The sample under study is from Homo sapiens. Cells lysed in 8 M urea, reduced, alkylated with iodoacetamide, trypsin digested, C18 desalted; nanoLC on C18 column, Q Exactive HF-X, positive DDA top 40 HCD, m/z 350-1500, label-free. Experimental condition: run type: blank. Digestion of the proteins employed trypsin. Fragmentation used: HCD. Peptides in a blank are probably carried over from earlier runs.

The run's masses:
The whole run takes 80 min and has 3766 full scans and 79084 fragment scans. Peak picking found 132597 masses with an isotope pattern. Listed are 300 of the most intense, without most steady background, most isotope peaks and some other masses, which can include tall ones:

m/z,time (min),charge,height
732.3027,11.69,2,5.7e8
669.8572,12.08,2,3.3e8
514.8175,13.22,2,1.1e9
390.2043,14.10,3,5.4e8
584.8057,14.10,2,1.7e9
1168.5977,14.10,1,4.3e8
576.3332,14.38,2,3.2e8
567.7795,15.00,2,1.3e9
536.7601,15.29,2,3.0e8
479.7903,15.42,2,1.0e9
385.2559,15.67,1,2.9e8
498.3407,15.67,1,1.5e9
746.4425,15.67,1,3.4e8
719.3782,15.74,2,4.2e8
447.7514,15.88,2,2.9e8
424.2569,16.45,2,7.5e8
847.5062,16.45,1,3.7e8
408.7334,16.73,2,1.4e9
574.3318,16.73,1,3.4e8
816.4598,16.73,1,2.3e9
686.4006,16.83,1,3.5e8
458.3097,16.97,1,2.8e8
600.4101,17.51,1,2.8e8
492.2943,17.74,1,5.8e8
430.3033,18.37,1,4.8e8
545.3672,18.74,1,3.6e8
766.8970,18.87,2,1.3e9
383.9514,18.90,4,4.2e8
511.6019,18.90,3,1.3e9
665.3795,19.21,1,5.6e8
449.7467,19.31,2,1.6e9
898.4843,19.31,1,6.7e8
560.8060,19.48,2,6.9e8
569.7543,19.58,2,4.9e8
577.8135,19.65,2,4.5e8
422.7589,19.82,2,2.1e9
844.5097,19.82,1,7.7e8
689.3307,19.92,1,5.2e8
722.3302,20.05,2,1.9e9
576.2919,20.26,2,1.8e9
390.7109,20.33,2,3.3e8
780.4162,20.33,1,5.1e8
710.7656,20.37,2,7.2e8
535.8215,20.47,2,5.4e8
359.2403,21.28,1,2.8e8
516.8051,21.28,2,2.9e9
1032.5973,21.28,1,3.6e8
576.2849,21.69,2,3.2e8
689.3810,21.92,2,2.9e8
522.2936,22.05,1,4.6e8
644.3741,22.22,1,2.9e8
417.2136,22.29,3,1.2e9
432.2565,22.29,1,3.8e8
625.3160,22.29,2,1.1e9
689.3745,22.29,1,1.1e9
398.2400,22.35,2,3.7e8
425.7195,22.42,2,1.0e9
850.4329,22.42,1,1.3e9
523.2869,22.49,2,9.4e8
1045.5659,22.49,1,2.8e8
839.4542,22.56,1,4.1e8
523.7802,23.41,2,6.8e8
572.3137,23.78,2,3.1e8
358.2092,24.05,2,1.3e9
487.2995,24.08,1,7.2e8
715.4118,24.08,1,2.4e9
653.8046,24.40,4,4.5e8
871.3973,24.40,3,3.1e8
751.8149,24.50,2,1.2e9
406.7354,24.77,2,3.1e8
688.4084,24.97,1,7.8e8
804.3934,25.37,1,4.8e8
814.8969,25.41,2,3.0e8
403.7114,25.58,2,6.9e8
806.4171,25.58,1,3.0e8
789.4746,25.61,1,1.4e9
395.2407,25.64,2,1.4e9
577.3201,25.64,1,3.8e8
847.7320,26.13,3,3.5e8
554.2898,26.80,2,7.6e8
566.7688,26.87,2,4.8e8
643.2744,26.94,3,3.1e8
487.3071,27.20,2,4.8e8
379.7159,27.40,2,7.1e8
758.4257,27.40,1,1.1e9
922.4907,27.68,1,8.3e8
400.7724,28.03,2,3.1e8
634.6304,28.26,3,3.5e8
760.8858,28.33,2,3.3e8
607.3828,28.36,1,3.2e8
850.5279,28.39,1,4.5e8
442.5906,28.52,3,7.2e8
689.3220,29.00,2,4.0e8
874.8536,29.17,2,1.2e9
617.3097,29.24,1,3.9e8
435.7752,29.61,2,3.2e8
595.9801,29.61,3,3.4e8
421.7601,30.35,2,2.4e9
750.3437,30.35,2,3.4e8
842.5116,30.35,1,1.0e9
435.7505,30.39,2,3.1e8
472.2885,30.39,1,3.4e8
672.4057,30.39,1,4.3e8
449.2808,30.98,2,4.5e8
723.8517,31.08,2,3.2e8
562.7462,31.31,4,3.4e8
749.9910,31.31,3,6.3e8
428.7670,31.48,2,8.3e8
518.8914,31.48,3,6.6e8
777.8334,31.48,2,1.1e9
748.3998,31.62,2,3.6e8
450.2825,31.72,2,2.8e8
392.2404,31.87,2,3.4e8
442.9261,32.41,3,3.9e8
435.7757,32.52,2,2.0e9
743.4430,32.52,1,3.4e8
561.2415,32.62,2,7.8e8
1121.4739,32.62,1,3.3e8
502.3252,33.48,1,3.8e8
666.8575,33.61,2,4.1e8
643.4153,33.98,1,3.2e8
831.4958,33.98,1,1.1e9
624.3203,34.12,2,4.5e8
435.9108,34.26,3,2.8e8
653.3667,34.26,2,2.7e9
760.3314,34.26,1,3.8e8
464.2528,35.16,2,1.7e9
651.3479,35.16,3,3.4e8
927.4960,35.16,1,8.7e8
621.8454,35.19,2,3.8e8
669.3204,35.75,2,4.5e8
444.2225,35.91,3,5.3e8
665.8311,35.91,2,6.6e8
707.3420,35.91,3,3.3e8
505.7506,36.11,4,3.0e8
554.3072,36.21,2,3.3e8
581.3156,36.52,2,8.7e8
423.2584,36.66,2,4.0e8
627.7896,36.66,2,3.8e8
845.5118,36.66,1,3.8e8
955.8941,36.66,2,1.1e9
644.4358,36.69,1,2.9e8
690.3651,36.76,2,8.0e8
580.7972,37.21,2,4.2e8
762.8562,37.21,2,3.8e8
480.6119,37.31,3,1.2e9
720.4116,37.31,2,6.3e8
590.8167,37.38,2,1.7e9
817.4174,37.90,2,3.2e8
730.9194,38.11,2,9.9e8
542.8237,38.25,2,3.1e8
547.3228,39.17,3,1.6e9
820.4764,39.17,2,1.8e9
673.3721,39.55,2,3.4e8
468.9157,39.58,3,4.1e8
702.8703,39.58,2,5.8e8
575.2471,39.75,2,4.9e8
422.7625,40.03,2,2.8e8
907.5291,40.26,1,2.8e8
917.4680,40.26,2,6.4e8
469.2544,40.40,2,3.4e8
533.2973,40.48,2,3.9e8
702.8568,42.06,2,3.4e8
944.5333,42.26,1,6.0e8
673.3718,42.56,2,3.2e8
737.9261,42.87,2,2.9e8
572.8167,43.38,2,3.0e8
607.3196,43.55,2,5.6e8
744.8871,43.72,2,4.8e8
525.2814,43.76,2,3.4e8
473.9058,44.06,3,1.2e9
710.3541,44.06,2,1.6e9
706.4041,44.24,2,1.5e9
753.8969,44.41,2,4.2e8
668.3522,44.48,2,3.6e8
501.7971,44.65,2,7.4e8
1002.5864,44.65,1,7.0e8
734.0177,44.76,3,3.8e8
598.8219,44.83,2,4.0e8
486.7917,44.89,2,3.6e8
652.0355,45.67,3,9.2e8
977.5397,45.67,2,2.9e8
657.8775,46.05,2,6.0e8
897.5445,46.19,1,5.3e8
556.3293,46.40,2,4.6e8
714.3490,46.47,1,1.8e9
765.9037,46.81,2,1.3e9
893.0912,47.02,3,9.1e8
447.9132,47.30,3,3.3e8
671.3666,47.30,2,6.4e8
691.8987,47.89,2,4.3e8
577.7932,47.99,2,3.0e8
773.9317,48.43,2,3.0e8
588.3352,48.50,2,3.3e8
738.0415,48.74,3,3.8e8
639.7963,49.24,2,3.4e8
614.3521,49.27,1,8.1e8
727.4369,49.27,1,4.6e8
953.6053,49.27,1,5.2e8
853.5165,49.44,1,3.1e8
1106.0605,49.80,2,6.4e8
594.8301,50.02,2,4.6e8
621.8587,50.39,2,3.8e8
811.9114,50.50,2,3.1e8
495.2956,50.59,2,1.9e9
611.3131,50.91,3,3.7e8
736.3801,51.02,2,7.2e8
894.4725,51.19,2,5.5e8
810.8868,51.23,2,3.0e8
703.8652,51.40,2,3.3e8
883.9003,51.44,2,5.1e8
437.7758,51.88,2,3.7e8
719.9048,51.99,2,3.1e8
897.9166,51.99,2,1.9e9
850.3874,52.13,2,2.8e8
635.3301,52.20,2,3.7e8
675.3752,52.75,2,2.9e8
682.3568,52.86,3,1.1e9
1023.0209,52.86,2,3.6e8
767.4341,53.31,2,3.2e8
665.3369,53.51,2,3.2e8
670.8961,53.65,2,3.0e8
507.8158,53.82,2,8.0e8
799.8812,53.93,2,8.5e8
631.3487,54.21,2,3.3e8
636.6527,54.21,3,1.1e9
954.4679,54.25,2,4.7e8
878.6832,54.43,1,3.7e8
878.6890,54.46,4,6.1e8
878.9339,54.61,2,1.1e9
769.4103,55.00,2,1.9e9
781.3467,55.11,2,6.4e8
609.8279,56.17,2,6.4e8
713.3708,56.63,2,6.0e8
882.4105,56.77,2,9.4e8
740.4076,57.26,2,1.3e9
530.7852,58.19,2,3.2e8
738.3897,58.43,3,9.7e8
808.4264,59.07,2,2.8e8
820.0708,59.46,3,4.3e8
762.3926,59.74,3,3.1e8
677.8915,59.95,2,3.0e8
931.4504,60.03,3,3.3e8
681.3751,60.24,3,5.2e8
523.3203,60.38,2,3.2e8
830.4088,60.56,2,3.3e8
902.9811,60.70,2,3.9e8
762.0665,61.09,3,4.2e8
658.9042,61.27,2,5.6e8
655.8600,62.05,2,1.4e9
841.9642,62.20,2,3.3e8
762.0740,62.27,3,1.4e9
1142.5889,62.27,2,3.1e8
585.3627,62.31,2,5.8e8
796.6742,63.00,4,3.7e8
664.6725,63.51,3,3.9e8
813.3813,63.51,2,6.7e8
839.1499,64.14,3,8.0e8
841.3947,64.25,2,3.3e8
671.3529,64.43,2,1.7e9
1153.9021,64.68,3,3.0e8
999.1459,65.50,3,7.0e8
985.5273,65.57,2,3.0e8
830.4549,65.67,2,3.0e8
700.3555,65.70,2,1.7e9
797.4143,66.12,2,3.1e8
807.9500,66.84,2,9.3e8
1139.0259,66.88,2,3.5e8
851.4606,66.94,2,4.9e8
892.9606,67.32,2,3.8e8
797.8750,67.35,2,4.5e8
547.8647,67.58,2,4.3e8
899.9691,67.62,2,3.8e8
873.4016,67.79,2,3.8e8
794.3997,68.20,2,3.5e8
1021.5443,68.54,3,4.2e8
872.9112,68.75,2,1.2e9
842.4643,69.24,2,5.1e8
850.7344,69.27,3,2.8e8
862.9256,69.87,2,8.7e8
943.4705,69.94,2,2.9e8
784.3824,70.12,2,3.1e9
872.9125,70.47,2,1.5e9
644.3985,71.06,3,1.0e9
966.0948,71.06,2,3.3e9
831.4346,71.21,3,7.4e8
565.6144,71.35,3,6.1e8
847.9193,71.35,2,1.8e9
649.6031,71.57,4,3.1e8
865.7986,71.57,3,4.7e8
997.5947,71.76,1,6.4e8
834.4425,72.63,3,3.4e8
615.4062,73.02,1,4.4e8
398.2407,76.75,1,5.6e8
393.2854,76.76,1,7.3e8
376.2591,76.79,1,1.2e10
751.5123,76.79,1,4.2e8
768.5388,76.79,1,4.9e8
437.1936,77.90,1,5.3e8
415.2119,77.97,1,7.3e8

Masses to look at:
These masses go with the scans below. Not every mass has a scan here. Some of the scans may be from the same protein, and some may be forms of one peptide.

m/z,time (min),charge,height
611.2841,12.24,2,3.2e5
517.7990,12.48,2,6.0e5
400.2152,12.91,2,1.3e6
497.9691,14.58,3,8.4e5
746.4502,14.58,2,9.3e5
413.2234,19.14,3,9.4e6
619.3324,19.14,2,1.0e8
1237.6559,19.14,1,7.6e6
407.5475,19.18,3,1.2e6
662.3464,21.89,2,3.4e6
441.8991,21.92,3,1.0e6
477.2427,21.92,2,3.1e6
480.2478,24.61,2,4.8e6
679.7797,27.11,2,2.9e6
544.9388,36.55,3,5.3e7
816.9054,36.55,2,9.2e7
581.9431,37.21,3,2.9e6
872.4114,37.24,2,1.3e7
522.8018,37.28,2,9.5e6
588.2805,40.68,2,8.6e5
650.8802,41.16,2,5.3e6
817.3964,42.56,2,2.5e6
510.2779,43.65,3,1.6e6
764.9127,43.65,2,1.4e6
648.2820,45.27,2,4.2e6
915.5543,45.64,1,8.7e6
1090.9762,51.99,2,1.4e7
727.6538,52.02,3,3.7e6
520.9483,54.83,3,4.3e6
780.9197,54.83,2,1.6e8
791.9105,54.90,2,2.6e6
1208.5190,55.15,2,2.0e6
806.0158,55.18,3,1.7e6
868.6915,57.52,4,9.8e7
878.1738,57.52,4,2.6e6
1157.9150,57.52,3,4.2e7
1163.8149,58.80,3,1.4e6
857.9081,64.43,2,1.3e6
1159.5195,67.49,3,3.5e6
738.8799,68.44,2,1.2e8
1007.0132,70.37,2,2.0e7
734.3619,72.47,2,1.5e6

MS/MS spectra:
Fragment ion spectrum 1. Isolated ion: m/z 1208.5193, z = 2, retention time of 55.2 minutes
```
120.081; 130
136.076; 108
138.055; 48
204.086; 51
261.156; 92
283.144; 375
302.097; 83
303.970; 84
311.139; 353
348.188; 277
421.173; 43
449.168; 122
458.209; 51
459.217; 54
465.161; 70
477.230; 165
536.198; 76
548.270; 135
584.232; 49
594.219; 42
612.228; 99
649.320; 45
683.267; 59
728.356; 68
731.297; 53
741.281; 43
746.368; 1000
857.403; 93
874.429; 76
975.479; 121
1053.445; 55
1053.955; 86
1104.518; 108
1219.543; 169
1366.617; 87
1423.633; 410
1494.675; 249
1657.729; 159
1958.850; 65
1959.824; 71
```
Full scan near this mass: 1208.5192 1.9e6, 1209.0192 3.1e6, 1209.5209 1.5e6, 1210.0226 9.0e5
Proposed peptide: FYFN[Deamidated]GEYAGFDETQPTAESGGK (good, 95%)
Marked peaks:
imm F 120.081
imm Y 136.076
y3+ 261.156
a2+ 283.144
internal N[Deamidated]GE 302.097
b2+ 311.139
y4+ 348.188
internal GEYA 421.173
internal FN[Deamidated]GE 449.168
b3+ 458.209
y5-H2O+ 459.217
internal N[Deamidated]GEY 465.161
y5+ 477.230
y6+ 548.270
y7+ 649.320
y8-H2O+ 728.356
b6-H2O+ 741.281
y8+ 746.368
y9-NH3+ 857.403
y9+ 874.429
y10+ 975.479
y20++ 1053.445
y20++ 13C 1053.955
y11+ 1104.518
y12+ 1219.543
y13+ 1366.617
y14+ 1423.633
y15+ 1494.675
y16+ 1657.729
y19+ 1958.850

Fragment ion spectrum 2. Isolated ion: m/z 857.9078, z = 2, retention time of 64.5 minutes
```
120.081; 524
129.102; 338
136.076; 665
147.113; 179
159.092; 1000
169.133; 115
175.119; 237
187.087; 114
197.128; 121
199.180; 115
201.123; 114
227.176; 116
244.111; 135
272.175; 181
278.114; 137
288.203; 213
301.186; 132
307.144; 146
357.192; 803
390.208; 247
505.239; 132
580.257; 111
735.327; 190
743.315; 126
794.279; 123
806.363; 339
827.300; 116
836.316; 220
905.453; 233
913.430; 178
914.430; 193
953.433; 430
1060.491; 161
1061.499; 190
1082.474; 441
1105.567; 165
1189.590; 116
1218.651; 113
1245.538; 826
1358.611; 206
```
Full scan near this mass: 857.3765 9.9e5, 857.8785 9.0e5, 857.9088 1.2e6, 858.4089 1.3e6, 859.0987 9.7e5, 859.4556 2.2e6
Proposed peptide: LGWIYEFATEDSQR (firm, 99%)
Marked peaks:
imm F 120.081
imm Y 136.076
imm W 159.092
y1+ 175.119
b3+ 357.192
y3+ 390.208
y4+ 505.239
y6+ 735.327
y7+ 806.363
y8+ 953.433
y9+ 1082.474
y10+ 1245.538
y11+ 1358.611

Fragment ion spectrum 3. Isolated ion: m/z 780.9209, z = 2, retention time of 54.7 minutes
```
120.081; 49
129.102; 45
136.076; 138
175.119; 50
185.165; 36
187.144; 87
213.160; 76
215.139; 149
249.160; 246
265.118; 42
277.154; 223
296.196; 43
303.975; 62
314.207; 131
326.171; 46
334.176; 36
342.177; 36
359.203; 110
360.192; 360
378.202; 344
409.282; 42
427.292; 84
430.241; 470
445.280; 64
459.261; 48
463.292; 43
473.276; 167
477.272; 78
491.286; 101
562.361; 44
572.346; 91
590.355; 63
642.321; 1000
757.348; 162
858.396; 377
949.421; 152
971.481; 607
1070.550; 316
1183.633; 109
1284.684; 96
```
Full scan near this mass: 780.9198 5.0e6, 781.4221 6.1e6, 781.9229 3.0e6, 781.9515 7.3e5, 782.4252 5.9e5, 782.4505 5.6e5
Proposed peptide: LYTLVLTDPDAPSR (firm, 99%)
Marked peaks:
imm Y 136.076
y1+ 175.119
internal LV-CO 185.165
internal TL-CO 187.144
internal LV 213.160
internal TL 215.139
a2+ 249.160
internal YT 265.118
b2+ 277.154
internal TLV-H2O 296.196
internal TLV 314.207
y3-NH3+ 342.177
y3+ 359.203
b3-H2O+ 360.192
b3+ 378.202
internal TLVL 427.292
y4+ 430.241
a4+ 463.292
b4-H2O+ 473.276
internal YTLV 477.272
b4+ 491.286
a5+ 562.361
b5-H2O+ 572.346
b5+ 590.355
y6+ 642.321
y7+ 757.348
y8+ 858.396
y9+ 971.481
y10+ 1070.550
y11+ 1183.633
y12+ 1284.684

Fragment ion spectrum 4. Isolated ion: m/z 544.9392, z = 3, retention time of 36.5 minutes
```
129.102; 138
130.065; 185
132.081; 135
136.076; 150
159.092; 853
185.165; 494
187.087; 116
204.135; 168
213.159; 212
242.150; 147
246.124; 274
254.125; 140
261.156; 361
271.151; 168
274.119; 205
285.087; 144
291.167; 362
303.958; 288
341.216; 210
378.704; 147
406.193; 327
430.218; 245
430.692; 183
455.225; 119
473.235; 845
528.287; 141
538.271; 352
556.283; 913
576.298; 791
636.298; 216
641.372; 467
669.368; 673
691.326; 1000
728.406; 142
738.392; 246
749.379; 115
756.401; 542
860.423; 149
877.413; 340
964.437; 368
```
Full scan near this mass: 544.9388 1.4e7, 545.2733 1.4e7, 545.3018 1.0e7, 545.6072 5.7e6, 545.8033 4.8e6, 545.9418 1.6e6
Proposed peptide: NRPTSISWDGLDSGK (firm, 99%)
Marked peaks:
y1-H2O+ 129.102
imm W 159.092
y2+ 204.135
internal SW-CO 246.124
b2-NH3+ 254.125
b2+ 271.151
internal SW 274.119
y3+ 291.167
b7++ 378.704
y4+ 406.193
y8-NH3++ 430.692
a5+ 528.287
b5-H2O+ 538.271
b5+ 556.283
y6+ 576.298
a6+ 641.372
b6+ 669.368
y7+ 691.326
a7+ 728.406
b7-H2O+ 738.392
b7+ 756.401
y8+ 877.413
y9+ 964.437

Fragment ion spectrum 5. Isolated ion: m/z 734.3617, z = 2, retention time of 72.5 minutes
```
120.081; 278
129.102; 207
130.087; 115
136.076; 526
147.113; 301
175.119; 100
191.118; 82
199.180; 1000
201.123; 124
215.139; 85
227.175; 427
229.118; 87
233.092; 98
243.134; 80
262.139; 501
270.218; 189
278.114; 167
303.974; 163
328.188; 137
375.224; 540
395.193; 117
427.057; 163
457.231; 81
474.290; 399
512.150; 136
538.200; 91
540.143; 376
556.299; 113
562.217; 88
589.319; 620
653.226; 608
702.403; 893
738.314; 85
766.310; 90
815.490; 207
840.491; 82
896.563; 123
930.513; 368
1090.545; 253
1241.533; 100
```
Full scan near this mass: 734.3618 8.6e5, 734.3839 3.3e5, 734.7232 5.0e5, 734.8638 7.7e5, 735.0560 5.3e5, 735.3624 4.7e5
Proposed peptide: LIC[Trioxidation]C[Carbamidomethyl]DILDVLDK (good, 90%)
Marked peaks:
y1-H2O+ 129.102
y1-NH3+ 130.087
y1+ 147.113
a2+ 199.180
internal DI-CO 201.123
b2+ 227.175
internal DI 229.118
y2+ 262.139
internal LDV 328.188
y3+ 375.224
internal C[Trioxidation]C[Carbamidomethyl]D 427.057
internal DILD 457.231
y4+ 474.290
b4+ 538.200
internal IC[Trioxidation]C[Carbamidomethyl]D 540.143
y5+ 589.319
b5+ 653.226
y6+ 702.403
a6+ 738.314
b6+ 766.310
y7+ 815.490
y8+ 930.513
y9+ 1090.545
y10+ 1241.533

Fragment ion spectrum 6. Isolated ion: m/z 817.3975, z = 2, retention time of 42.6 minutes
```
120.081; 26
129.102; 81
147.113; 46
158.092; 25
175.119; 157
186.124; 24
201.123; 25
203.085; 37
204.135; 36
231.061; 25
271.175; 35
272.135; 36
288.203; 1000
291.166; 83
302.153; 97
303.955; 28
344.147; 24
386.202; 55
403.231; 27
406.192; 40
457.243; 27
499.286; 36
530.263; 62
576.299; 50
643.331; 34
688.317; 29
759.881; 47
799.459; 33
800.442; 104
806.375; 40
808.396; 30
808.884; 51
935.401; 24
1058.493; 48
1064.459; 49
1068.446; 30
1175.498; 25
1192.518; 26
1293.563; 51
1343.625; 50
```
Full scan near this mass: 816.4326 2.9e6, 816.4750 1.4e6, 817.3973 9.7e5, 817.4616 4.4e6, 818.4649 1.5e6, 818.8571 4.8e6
Relative to scan 4, this peptide measures about 0.98 Da heavier. Recurring here: scan 4's y2+, y3+, y4+ and y6+. Moved by the same mass: scan 4's b2+ to 272.135.
Proposed peptide: N[Deamidated]RPTSISWDGLDSGK (firm, 99%)
Marked peaks:
y1-H2O+ 129.102
y1+ 147.113
y2-H2O+ 186.124
y2+ 204.135
b2+ 272.135
y3+ 291.166
y4+ 406.192
y10-H2O++ 530.263
y6+ 576.299
y14++ 759.881
precursor-H2O++ 808.396
precursor-NH3++ 808.884
b9+ 1058.493
b12+ 1343.625

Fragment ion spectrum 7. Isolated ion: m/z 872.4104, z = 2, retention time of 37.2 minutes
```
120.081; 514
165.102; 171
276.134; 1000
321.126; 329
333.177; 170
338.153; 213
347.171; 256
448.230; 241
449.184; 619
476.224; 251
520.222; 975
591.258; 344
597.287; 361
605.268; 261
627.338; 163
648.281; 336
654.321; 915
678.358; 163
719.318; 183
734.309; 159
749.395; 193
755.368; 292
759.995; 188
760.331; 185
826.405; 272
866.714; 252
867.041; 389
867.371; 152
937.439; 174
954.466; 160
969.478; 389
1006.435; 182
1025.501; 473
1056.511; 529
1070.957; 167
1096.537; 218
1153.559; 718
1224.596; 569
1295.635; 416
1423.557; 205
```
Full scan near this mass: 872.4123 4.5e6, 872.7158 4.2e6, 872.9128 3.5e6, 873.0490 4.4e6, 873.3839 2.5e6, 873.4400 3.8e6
Proposed peptide: [Acetyl]-MFQAAGAAQATPSHDAK (firm, 99%)
Marked peaks:
imm F 120.081
internal FQ 276.134
b2+ 321.126
y3+ 333.177
internal FQA 347.171
b3+ 449.184
b4+ 520.222
b5+ 591.258
b6+ 648.281
y6+ 654.321
b7+ 719.318
y7+ 755.368
y8+ 826.405
y9-NH3+ 937.439
y9+ 954.466
y10+ 1025.501
y11+ 1096.537
y12+ 1153.559
y13+ 1224.596
y14+ 1295.635

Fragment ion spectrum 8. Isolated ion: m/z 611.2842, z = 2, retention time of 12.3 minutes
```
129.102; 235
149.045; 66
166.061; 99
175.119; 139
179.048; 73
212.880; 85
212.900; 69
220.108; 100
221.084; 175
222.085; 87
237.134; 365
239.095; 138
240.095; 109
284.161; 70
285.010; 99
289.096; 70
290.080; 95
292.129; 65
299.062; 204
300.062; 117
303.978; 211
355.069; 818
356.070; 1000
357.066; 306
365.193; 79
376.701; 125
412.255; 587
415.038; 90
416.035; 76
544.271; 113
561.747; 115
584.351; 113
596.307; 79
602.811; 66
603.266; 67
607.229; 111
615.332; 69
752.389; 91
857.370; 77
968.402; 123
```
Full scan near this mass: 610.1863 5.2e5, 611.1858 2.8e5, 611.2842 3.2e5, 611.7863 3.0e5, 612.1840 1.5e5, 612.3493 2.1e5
Proposed peptide: VHQHIHYQC[Carbamidomethyl] (firm, 99%)
Marked peaks:
y1+ 179.048
b2+ 237.134
y2-H2O+ 289.096
y2-NH3+ 290.080
b3+ 365.193
b6++ 376.701
y8++ 561.747
y4+ 607.229
b5+ 615.332
b6+ 752.389
y6+ 857.370
y7-NH3+ 968.402

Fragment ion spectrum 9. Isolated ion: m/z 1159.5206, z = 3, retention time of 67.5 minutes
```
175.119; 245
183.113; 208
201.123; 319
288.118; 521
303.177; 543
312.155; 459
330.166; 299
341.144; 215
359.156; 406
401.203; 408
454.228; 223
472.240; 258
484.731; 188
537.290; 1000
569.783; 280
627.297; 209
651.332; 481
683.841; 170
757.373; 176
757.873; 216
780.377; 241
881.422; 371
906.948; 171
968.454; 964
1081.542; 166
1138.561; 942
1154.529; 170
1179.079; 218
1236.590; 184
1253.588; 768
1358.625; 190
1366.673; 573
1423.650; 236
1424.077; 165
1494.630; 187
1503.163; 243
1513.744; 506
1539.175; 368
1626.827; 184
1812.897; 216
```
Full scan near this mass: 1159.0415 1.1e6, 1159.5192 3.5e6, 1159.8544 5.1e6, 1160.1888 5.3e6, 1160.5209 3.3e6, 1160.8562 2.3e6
Proposed peptide: LSEAAC[Carbamidomethyl]EDEDSASEGLGELFLDGLSTENPHGAR (firm, 99%)
Marked peaks:
y1+ 175.119
b2-H2O+ 183.113
b2+ 201.123
internal SEA 288.118
y3+ 303.177
b3-H2O+ 312.155
b3+ 330.166
internal ENP 341.144
internal SEAA 359.156
b4+ 401.203
b5-H2O+ 454.228
b5+ 472.240
y9++ 484.731
y5+ 537.290
y11++ 569.783
y12++ 627.297
y6+ 651.332
y13++ 683.841
y14++ 757.373
y14++ 13C 757.873
y7+ 780.377
y8+ 881.422
y17++ 906.948
y9+ 968.454
y10+ 1081.542
y11+ 1138.561
y23++ 1179.079
y24++ 1236.590
y12+ 1253.588
y26++ 1358.625
y13+ 1366.673
y28-NH3++ 1494.630
y28++ 1503.163
y14+ 1513.744
y15+ 1626.827
y17+ 1812.897

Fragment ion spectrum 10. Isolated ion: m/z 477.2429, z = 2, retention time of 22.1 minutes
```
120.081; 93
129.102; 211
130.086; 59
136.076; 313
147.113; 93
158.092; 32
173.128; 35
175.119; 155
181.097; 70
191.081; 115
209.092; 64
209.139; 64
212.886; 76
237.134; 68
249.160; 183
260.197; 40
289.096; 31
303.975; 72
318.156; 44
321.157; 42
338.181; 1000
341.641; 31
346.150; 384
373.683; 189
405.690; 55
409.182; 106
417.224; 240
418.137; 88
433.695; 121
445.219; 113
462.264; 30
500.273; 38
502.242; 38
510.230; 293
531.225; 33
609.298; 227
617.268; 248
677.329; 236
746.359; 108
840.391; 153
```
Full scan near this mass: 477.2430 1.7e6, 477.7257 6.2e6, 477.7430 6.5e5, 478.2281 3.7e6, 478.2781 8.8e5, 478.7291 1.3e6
Proposed peptide: LYC[Carbamidomethyl]QELK (firm, 98%)
Marked peaks:
y1-H2O+ 129.102
y1-NH3+ 130.086
imm Y 136.076
y1+ 147.113
a2+ 249.160
y2+ 260.197
a3+ 409.182
internal C[Carbamidomethyl]QE 418.137
y4-NH3+ 500.273
internal C[Carbamidomethyl]QEL 531.225
y5+ 677.329
y6+ 840.391

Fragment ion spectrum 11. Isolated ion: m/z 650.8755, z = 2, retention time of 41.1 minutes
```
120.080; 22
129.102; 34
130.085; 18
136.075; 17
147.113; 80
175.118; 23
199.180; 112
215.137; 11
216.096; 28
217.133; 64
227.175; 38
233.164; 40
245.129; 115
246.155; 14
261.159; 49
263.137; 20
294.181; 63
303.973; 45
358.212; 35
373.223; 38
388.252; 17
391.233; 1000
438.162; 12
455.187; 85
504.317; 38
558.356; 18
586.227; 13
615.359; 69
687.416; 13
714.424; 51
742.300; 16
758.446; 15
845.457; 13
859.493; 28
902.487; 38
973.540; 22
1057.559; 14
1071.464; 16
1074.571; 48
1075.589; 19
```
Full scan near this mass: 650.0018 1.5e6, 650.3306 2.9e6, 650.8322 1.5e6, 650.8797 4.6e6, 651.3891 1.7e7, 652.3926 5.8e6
Proposed peptide: LITNTAEAVLQK (good, 90%)
Marked peaks:
y1-H2O+ 129.102
y1-NH3+ 130.085
y1+ 147.113
a2+ 199.180
b2+ 227.175
y3+ 388.252
y5+ 558.356
y6+ 687.416
y7+ 758.446
y8+ 859.493
y9+ 973.540
y10-NH3+ 1057.559
y10+ 1074.571

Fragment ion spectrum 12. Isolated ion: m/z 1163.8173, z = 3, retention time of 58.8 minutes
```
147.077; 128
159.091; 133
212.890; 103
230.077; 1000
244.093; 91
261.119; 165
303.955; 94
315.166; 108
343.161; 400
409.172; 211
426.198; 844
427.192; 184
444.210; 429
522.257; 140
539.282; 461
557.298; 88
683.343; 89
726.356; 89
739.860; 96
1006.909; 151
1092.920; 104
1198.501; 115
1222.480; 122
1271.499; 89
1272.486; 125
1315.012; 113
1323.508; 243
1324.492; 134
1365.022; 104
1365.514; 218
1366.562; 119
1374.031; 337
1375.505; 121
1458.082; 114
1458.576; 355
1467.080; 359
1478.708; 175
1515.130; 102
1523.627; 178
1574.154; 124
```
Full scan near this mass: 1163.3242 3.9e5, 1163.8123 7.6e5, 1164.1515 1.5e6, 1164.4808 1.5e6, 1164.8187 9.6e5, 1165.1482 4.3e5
Proposed peptide: DNLTLWTSDMQGDGEEQNKEALQDVEDENQ with a potassium ion in place of a proton (+37.956 Da); the site is not settled (tentative, 40%)
Marked peaks:
y1+ 147.077
imm W 159.091
b2+ 230.077
y2-NH3+ 244.093
y2+ 261.119
a3+ 315.166
b3+ 343.161
b4-H2O+ 426.198
b4+ 444.210
b5-H2O+ 539.282
b5+ 557.298
b6-NH3+ 726.356
y17++ 1006.909
y19++ 1092.920
y21++ 1222.480
y22-NH3++ 1271.499
y23-NH3++ 1315.012
y23++ 1323.508
y24-H2O++ 1365.022
y24-NH3++ 1365.514
y24++ 1374.031
y25-H2O++ 1458.082
y25-NH3++ 1458.576
y25++ 1467.080
y26++ 1523.627
y27++ 1574.154

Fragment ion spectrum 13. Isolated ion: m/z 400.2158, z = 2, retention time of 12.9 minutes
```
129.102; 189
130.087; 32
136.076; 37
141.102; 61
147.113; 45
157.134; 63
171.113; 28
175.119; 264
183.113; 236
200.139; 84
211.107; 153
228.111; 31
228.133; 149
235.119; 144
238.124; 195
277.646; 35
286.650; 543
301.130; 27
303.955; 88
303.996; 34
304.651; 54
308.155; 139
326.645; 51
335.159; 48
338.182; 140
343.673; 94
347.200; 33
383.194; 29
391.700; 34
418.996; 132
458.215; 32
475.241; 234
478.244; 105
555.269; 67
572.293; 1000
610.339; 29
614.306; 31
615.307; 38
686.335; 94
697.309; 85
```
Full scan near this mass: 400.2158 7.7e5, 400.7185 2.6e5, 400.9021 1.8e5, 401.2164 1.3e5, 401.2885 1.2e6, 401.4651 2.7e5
Proposed peptide: LAHMTAR (firm, 99%)
Marked peaks:
a2+ 157.134
y1+ 175.119
b5++ 277.646
y5++ 308.155
y6-NH3++ 335.159
y6++ 343.673
y3+ 347.200
precursor-NH3++ 391.700
y4+ 478.244
y5+ 615.307
y6+ 686.335

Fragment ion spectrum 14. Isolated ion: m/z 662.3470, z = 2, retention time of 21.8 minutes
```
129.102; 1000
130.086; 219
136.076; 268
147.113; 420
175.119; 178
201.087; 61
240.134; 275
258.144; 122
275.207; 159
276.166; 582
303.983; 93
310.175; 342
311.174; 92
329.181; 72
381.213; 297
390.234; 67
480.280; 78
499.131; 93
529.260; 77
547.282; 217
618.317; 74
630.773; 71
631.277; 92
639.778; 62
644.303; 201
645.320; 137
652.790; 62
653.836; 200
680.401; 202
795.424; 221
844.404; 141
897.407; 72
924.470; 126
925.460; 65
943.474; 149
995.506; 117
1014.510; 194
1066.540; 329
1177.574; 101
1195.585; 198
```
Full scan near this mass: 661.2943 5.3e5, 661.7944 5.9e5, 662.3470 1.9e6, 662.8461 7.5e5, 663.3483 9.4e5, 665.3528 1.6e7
Proposed peptide: KEAAEN[Deamidated]SLVAYK (firm, 99%)
Marked peaks:
y1-H2O+ 129.102
y1-NH3+ 130.086
imm Y 136.076
y1+ 147.113
internal EA 201.087
b2-H2O+ 240.134
b2+ 258.144
y2+ 310.175
b3-H2O+ 311.174
b3+ 329.181
y3+ 381.213
y4+ 480.280
b5+ 529.260
precursor-NH3++ 653.836
y6+ 680.401
y7+ 795.424
b8+ 844.404
y8+ 924.470
b9-H2O+ 925.460
b9+ 943.474
y9+ 995.506
b10+ 1014.510
y10+ 1066.540
b11+ 1177.574
y11+ 1195.585

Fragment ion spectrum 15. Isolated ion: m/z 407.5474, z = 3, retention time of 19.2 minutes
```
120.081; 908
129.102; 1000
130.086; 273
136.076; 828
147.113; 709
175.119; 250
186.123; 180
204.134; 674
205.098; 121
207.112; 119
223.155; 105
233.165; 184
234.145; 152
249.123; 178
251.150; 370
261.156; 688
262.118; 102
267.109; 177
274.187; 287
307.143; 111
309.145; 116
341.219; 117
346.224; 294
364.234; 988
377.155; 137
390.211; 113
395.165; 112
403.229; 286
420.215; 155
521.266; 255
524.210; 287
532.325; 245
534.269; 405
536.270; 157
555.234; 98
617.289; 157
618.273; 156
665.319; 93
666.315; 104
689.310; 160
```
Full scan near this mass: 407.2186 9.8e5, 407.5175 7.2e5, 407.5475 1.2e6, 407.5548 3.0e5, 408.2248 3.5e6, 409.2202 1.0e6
Proposed peptide: HLIPAAN[Ammonia-loss]TGESK (fair, 70%)
Marked peaks:
y1-H2O+ 129.102
y1-NH3+ 130.086
y1+ 147.113
a2+ 223.155
y2+ 234.145
b2+ 251.150
b3-H2O+ 346.224
b3+ 364.234
b5+ 532.325
y6+ 618.273
y7+ 689.310

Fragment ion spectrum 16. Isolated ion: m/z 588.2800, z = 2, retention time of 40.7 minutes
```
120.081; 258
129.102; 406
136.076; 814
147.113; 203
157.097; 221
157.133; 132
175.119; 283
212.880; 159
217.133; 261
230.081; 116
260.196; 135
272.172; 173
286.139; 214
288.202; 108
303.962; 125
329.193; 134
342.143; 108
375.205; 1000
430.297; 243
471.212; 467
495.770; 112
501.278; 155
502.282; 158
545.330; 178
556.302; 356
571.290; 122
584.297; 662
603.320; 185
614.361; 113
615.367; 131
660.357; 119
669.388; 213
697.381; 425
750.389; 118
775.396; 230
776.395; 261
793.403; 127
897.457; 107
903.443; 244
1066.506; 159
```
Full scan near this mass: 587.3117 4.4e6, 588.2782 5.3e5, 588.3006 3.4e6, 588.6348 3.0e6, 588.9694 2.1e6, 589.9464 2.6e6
Proposed peptide: YDFFAQQTR (firm, 99%)
Marked peaks:
imm F 120.081
imm Y 136.076
y1+ 175.119
y5+ 603.320
y6+ 750.389
y7+ 897.457
Apparently also in the isolation window: GVEIC[Carbamidomethyl]IATPGR (2+), giving b2+ 157.097, b3+ 286.139, y3+ 329.193, y5+ 501.278, y6+ 614.361

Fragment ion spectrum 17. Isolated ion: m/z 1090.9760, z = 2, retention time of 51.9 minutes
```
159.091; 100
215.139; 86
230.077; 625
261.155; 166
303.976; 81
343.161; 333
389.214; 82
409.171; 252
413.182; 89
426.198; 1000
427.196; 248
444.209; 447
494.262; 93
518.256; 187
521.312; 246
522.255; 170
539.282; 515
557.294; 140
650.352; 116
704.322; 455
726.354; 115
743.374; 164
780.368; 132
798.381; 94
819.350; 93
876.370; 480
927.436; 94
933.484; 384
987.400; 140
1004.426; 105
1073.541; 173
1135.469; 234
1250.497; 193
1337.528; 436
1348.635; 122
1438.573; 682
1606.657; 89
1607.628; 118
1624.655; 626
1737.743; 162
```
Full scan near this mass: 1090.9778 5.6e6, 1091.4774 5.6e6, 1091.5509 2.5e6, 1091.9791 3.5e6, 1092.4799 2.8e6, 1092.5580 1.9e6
Proposed peptide: DNLTLWTSDMQGDGEEQNK (firm, 99%)
Marked peaks:
imm W 159.091
internal LT 215.139
b2+ 230.077
y2+ 261.155
b3+ 343.161
y3+ 389.214
b4-H2O+ 426.198
b4+ 444.209
y4+ 518.256
b5-H2O+ 539.282
b5+ 557.294
y6+ 704.322
b6+ 743.374
y7+ 819.350
y8+ 876.370
y9-NH3+ 987.400
y9+ 1004.426
y10+ 1135.469
y11+ 1250.497
y12+ 1337.528
y13+ 1438.573
y14-H2O+ 1606.657
y14-NH3+ 1607.628
y14+ 1624.655
y15+ 1737.743

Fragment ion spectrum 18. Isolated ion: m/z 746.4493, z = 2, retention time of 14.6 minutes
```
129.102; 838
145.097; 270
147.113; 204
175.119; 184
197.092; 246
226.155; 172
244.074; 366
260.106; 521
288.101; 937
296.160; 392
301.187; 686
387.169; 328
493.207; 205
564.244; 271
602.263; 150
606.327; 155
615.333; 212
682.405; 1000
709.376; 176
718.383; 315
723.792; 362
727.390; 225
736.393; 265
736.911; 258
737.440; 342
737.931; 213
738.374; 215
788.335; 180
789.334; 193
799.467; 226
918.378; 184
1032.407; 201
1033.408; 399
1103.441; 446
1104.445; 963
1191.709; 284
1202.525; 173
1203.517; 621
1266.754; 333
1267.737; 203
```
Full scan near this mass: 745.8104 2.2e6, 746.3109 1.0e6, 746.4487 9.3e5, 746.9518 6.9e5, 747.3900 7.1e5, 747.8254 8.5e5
Proposed peptide: KPPEKLPVSSKPGK (good, 90%)
Marked peaks:
y1-H2O+ 129.102
y1+ 147.113
b2+ 226.155
y3+ 301.187
y13++ 682.405
precursor-H2O++ 737.440
precursor-NH3++ 737.931
y8+ 799.467
b11+ 1191.709

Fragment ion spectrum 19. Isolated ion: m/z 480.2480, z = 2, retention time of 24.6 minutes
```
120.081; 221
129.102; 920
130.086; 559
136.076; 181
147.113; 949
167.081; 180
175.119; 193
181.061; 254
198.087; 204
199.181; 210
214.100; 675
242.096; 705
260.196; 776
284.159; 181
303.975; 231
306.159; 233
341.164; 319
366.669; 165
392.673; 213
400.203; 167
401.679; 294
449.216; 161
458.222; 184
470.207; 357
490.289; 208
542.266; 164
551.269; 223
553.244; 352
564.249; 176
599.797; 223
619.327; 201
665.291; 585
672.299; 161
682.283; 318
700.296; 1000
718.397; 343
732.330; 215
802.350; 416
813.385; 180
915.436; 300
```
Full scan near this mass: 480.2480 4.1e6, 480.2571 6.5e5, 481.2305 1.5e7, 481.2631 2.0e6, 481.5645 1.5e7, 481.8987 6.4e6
Proposed peptide: none found

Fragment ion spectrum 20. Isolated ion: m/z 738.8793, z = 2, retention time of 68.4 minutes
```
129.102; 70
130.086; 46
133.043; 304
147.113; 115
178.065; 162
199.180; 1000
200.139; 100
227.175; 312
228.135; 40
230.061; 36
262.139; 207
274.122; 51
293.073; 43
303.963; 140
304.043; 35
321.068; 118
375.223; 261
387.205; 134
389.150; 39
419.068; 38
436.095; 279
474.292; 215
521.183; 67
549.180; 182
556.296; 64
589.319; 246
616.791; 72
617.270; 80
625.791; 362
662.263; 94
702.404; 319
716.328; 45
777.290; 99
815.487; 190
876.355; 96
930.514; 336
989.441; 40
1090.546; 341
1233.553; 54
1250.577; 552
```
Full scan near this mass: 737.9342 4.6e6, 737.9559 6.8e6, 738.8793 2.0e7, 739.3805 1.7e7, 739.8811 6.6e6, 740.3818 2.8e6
Relative to scan 5, this peptide measures about 9.04 Da heavier. Recurring here: scan 5's y2+, y3+, y4+, y5+, y6+, y7+, y8+ and y9+. Shifted by that mass: that scan's b5+ to 662.263, y10+ to 1250.577.
Proposed peptide: LIC[Carbamidomethyl]C[Carbamidomethyl]DILDVLDK (firm, 99%)
Marked peaks:
y1-H2O+ 129.102
y1-NH3+ 130.086
imm C(cam) 133.043
y1+ 147.113
a2+ 199.180
b2+ 227.175
y2+ 262.139
internal IC[Carbamidomethyl] 274.122
internal C[Carbamidomethyl]C[Carbamidomethyl]-CO 293.073
internal C[Carbamidomethyl]C[Carbamidomethyl] 321.068
y3+ 375.223
b3+ 387.205
internal C[Carbamidomethyl]DI 389.150
internal C[Carbamidomethyl]C[Carbamidomethyl]D 436.095
y4+ 474.292
internal IC[Carbamidomethyl]C[Carbamidomethyl]D 549.180
y5+ 589.319
y10-H2O++ 616.791
y10++ 625.791
b5+ 662.263
y6+ 702.404
y7+ 815.487
y8+ 930.514
y9+ 1090.546
y10-NH3+ 1233.553
y10+ 1250.577

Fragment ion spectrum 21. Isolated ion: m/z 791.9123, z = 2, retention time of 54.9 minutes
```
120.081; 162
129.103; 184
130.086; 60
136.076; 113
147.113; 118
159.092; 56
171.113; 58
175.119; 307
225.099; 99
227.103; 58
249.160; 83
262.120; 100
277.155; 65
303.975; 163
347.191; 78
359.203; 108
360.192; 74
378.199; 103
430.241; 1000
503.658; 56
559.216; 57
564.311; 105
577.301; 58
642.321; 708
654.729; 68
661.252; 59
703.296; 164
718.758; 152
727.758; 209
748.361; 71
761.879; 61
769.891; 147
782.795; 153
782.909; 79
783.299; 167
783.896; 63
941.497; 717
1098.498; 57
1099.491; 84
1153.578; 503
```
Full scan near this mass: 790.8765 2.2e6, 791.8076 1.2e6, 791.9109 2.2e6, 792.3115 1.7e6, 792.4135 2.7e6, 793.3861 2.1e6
Proposed peptide: LYTLVLTDPDAPSR and a sodium ion in place of a proton (+21.982 Da), position not fixed by the fragments (tentative, 40%)
Marked peaks:
imm Y 136.076
y1+ 175.119
a2+ 249.160
b2+ 277.155
y3+ 359.203
b3-H2O+ 360.192
b3+ 378.199
y4+ 430.241
y6+ 642.321
precursor-H2O++ 782.909
b8+ 941.497
b10+ 1153.578

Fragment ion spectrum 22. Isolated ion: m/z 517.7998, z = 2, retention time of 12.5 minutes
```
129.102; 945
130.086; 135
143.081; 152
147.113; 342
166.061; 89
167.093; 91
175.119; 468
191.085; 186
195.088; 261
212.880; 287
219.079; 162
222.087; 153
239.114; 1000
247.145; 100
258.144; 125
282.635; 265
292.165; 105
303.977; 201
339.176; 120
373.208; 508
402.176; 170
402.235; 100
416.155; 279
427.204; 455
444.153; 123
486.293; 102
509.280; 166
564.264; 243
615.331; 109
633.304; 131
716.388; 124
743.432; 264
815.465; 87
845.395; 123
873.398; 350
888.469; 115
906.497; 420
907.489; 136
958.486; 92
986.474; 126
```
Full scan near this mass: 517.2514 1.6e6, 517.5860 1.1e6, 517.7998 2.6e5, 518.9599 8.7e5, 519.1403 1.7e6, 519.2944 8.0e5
Proposed peptide: KYKELPEK (firm, 99%)
Marked peaks:
y1-H2O+ 129.102
y1-NH3+ 130.086
y1+ 147.113
y2-H2O+ 258.144
b2+ 292.165
y3+ 373.208
y4+ 486.293
precursor-NH3++ 509.280
y5+ 615.331
y6+ 743.432
b7+ 888.469
y7+ 906.497

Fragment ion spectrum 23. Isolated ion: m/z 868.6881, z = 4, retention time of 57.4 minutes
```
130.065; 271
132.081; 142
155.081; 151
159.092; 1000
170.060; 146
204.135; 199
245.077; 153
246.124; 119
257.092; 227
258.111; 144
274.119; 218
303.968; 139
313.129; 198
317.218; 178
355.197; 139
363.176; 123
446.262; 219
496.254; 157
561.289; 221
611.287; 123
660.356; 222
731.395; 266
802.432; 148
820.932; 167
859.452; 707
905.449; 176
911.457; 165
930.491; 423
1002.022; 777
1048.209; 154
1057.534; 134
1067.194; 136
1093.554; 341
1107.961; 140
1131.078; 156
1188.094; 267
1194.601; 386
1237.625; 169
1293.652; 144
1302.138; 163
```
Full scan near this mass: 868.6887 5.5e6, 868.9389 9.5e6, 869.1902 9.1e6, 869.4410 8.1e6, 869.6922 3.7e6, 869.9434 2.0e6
Proposed peptide: WSGPLSLQEVDEQPQHPLHVTYAGAAVDELGK (firm, 99%)
Marked peaks:
internal GP 155.081
imm W 159.092
y2+ 204.135
internal DE 245.077
a2+ 246.124
internal QE 258.111
b2+ 274.119
b3-H2O+ 313.129
y3+ 317.218
internal SGPL 355.197
internal PQH 363.176
y4+ 446.262
y5+ 561.289
y6+ 660.356
y7+ 731.395
y8+ 802.432
y16++ 820.932
y9+ 859.452
y10+ 930.491
y19++ 1002.022
y20-NH3++ 1057.534
y11+ 1093.554
y22++ 1188.094
y12+ 1194.601
y23++ 1237.625
y24++ 1302.138

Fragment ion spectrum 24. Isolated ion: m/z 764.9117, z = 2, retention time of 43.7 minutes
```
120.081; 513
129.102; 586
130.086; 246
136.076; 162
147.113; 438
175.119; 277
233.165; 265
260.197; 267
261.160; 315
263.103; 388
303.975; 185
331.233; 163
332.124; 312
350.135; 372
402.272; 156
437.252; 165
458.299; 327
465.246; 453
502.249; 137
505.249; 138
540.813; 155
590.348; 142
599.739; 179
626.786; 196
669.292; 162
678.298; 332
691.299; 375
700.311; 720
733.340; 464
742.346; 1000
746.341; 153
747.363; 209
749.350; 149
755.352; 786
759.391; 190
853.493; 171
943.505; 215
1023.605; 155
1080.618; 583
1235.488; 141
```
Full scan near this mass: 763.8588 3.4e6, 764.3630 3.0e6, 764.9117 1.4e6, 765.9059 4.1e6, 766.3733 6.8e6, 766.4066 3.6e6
Proposed peptide: FDSVGGLSNHIAALK (firm, 99%)
Marked peaks:
imm F 120.081
y1-H2O+ 129.102
y1-NH3+ 130.086
y1+ 147.113
y2+ 260.197
b2+ 263.103
y3+ 331.233
b3-H2O+ 332.124
b3+ 350.135
y4+ 402.272
y11++ 540.813
y12++ 590.348
y8+ 853.493
y10+ 1023.605
y11+ 1080.618

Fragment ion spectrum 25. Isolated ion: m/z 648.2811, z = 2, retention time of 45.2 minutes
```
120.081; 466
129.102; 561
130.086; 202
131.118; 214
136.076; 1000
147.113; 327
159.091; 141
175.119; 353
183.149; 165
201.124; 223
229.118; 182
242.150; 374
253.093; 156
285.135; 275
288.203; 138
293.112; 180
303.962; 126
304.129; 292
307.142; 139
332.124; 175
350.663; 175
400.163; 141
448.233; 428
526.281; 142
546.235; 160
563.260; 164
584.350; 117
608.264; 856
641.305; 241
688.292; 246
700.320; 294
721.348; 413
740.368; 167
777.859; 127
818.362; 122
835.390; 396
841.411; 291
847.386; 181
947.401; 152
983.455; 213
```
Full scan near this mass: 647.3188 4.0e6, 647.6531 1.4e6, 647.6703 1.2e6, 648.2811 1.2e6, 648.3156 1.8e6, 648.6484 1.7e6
Proposed peptide: [Gln->pyro-Glu]-QGYENLC[Carbamidomethyl]C[Carbamidomethyl]LR (firm, 99%)
Marked peaks:
imm Y 136.076
y1+ 175.119
y2+ 288.203
internal YE 293.112
a3+ 304.129
b3+ 332.124
y3+ 448.233
y4+ 608.264
b6+ 688.292
y5+ 721.348
y6-NH3+ 818.362
y6+ 835.390
y7-NH3+ 947.401

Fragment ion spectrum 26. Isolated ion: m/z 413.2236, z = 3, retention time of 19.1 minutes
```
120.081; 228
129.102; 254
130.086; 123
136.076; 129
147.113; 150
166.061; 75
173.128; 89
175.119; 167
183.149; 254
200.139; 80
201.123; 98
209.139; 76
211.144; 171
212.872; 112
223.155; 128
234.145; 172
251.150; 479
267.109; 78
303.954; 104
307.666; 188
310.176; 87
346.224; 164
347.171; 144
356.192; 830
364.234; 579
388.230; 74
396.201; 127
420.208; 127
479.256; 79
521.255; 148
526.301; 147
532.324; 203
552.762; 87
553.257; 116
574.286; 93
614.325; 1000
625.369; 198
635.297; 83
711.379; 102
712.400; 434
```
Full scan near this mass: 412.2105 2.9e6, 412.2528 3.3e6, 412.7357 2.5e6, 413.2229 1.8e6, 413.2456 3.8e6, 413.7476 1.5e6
Proposed peptide: HLIPAANTGESK (firm, 99%)
Marked peaks:
y1-H2O+ 129.102
y1-NH3+ 130.086
y1+ 147.113
a2+ 223.155
y2+ 234.145
b2+ 251.150
b3-H2O+ 346.224
b3+ 364.234
y4+ 420.208
y5+ 521.255
b5+ 532.324
y6+ 635.297

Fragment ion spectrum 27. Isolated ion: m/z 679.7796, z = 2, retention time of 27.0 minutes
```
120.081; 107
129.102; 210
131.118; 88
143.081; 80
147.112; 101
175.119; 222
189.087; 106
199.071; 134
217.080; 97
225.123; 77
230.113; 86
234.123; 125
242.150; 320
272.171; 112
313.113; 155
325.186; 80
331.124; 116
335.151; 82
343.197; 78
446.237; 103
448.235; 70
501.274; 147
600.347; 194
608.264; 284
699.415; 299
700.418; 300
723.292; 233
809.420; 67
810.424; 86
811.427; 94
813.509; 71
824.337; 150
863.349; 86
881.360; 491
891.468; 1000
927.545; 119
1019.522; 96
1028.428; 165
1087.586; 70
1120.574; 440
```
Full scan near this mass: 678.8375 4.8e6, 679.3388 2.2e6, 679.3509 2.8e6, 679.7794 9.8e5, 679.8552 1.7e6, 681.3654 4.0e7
Proposed peptide: DTNFGTN[Deamidated]C[Carbamidomethyl]IC[Carbamidomethyl]R (firm, 99%)
Marked peaks:
imm F 120.081
y1+ 175.119
a2+ 189.087
b2-H2O+ 199.071
b2+ 217.080
b3-H2O+ 313.113
b3+ 331.124
y2+ 335.151
y3+ 448.235
y4+ 608.264
y5+ 723.292
y6+ 824.337
y7-H2O+ 863.349
y7+ 881.360
y8+ 1028.428

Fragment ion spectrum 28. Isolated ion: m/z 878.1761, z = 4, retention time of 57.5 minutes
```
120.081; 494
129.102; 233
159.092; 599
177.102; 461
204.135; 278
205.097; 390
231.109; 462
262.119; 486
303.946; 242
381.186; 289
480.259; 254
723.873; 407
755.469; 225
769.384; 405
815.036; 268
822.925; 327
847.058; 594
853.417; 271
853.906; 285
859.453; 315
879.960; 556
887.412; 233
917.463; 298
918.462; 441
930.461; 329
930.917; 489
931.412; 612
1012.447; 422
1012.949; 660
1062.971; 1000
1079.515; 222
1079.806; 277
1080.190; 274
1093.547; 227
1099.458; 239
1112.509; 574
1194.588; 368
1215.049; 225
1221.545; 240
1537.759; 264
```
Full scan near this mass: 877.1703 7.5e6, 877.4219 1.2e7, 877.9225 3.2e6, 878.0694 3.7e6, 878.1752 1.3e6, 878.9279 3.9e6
Proposed peptide: WSGPLSLQEVDEQPQHPLHVTYAGAAVDELGK and a potassium ion in place of a proton (+37.956 Da), position not fixed by the fragments (tentative, 40%)
Marked peaks:
y1-H2O+ 129.102
imm W 159.092
y2+ 204.135
y9+ 859.453
y30+++ 1079.515
y11+ 1093.547
y12+ 1194.588

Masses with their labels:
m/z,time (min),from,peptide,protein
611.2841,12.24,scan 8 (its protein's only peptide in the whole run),VHQHIHYQC[Carbamidomethyl],FGFRL1 (rests on one peptide)
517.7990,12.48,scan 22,KYKELPEK,UBTF
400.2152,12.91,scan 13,LAHMTAR,MIER1
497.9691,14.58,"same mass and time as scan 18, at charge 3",KPPEKLPVSSKPGK,RFC1
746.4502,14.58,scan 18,KPPEKLPVSSKPGK,RFC1
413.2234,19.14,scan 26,HLIPAANTGESK,YWHAE
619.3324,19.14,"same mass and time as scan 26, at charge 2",HLIPAANTGESK,YWHAE
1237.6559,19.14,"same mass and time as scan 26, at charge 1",HLIPAANTGESK,YWHAE
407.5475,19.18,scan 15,HLIPAAN[Ammonia-loss]TGESK (uncertain),"YWHAE, if the peptide is right"
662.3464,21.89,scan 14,KEAAEN[Deamidated]SLVAYK,YWHAE
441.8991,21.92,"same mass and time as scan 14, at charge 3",KEAAEN[Deamidated]SLVAYK,YWHAE
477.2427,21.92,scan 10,LYC[Carbamidomethyl]QELK,GNL3
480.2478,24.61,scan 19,unlabelled,-
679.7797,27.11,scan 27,DTNFGTN[Deamidated]C[Carbamidomethyl]IC[Carbamidomethyl]R,BUD31
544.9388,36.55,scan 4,NRPTSISWDGLDSGK,PEBP1
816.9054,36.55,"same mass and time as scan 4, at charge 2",NRPTSISWDGLDSGK,PEBP1
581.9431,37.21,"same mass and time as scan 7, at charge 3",[Acetyl]-MFQAAGAAQATPSHDAK,LIMD2
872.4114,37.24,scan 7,[Acetyl]-MFQAAGAAQATPSHDAK,LIMD2
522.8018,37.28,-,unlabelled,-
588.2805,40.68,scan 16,YDFFAQQTR,MIER1
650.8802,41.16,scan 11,LITNTAEAVLQK,ATAD2
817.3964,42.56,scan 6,N[Deamidated]RPTSISWDGLDSGK,PEBP1
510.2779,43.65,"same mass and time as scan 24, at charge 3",FDSVGGLSNHIAALK,ATAD2
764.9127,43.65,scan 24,FDSVGGLSNHIAALK,ATAD2
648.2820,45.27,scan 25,[Gln->pyro-Glu]-QGYENLC[Carbamidomethyl]C[Carbamidomethyl]LR,BUD31
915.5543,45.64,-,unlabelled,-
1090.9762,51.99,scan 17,DNLTLWTSDMQGDGEEQNK,YWHAE
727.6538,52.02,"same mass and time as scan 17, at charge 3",DNLTLWTSDMQGDGEEQNK,YWHAE
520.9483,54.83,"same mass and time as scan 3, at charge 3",LYTLVLTDPDAPSR,PEBP1
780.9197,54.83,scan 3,LYTLVLTDPDAPSR,PEBP1
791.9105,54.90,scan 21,"LYTLVLTDPDAPSR plus a sodium ion in place of a proton (+21.982 Da), site not determined (only a guess)","PEBP1, if the peptide is right"
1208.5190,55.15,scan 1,FYFN[Deamidated]GEYAGFDETQPTAESGGK,PSPH
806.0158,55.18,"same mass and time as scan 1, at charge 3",FYFN[Deamidated]GEYAGFDETQPTAESGGK,PSPH
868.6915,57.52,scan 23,WSGPLSLQEVDEQPQHPLHVTYAGAAVDELGK,PEBP1
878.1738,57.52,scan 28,WSGPLSLQEVDEQPQHPLHVTYAGAAVDELGK with a potassium ion in place of a proton (+37.956 Da); the site is not settled (only a guess),"PEBP1, if the peptide is right"
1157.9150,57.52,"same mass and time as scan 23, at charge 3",WSGPLSLQEVDEQPQHPLHVTYAGAAVDELGK,PEBP1
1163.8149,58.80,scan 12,DNLTLWTSDMQGDGEEQNKEALQDVEDENQ with a potassium ion in place of a proton (+37.956 Da) (unlocalised) (only a guess),"YWHAE, if the peptide is right"
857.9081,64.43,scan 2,LGWIYEFATEDSQR,YPEL5
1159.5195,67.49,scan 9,LSEAAC[Carbamidomethyl]EDEDSASEGLGELFLDGLSTENPHGAR,TTC4
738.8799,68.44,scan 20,LIC[Carbamidomethyl]C[Carbamidomethyl]DILDVLDK,YWHAE
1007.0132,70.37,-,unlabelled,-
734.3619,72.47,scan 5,LIC[Trioxidation]C[Carbamidomethyl]DILDVLDK,YWHAE

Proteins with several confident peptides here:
- Scans 3, 4, 6 and 23: 3 peptides of Phosphatidylethanolamine-binding protein 1 (PEBP1, P30086). These scans cover residues 8-39 and 48-76 of its 187 residues. Scans 21 and 28 may belong here too.
- Scans 5, 14, 17, 20 and 26: 4 peptides of 14-3-3 protein epsilon (YWHAE, P62258). These scans cover residues 95-118, 142-153 and 226-244 of its 255 residues. Scans 12 and 15 may belong here too.
- Scans 11 and 24: 2 peptides of ATPase family AAA domain-containing protein 2 (ATAD2, Q6PL18). These scans cover residues 176-187 and 425-439 of its 1390 residues.
- Scans 13 and 16: 2 peptides of Mesoderm induction early response protein 1 (MIER1, Q8N108). These scans cover residues 336-344 and 457-463 of its 512 residues.
- Scans 25 and 27: 2 peptides of Protein BUD31 homolog (BUD31, P41223). These scans cover residues 95-104 and 110-120 of its 144 residues.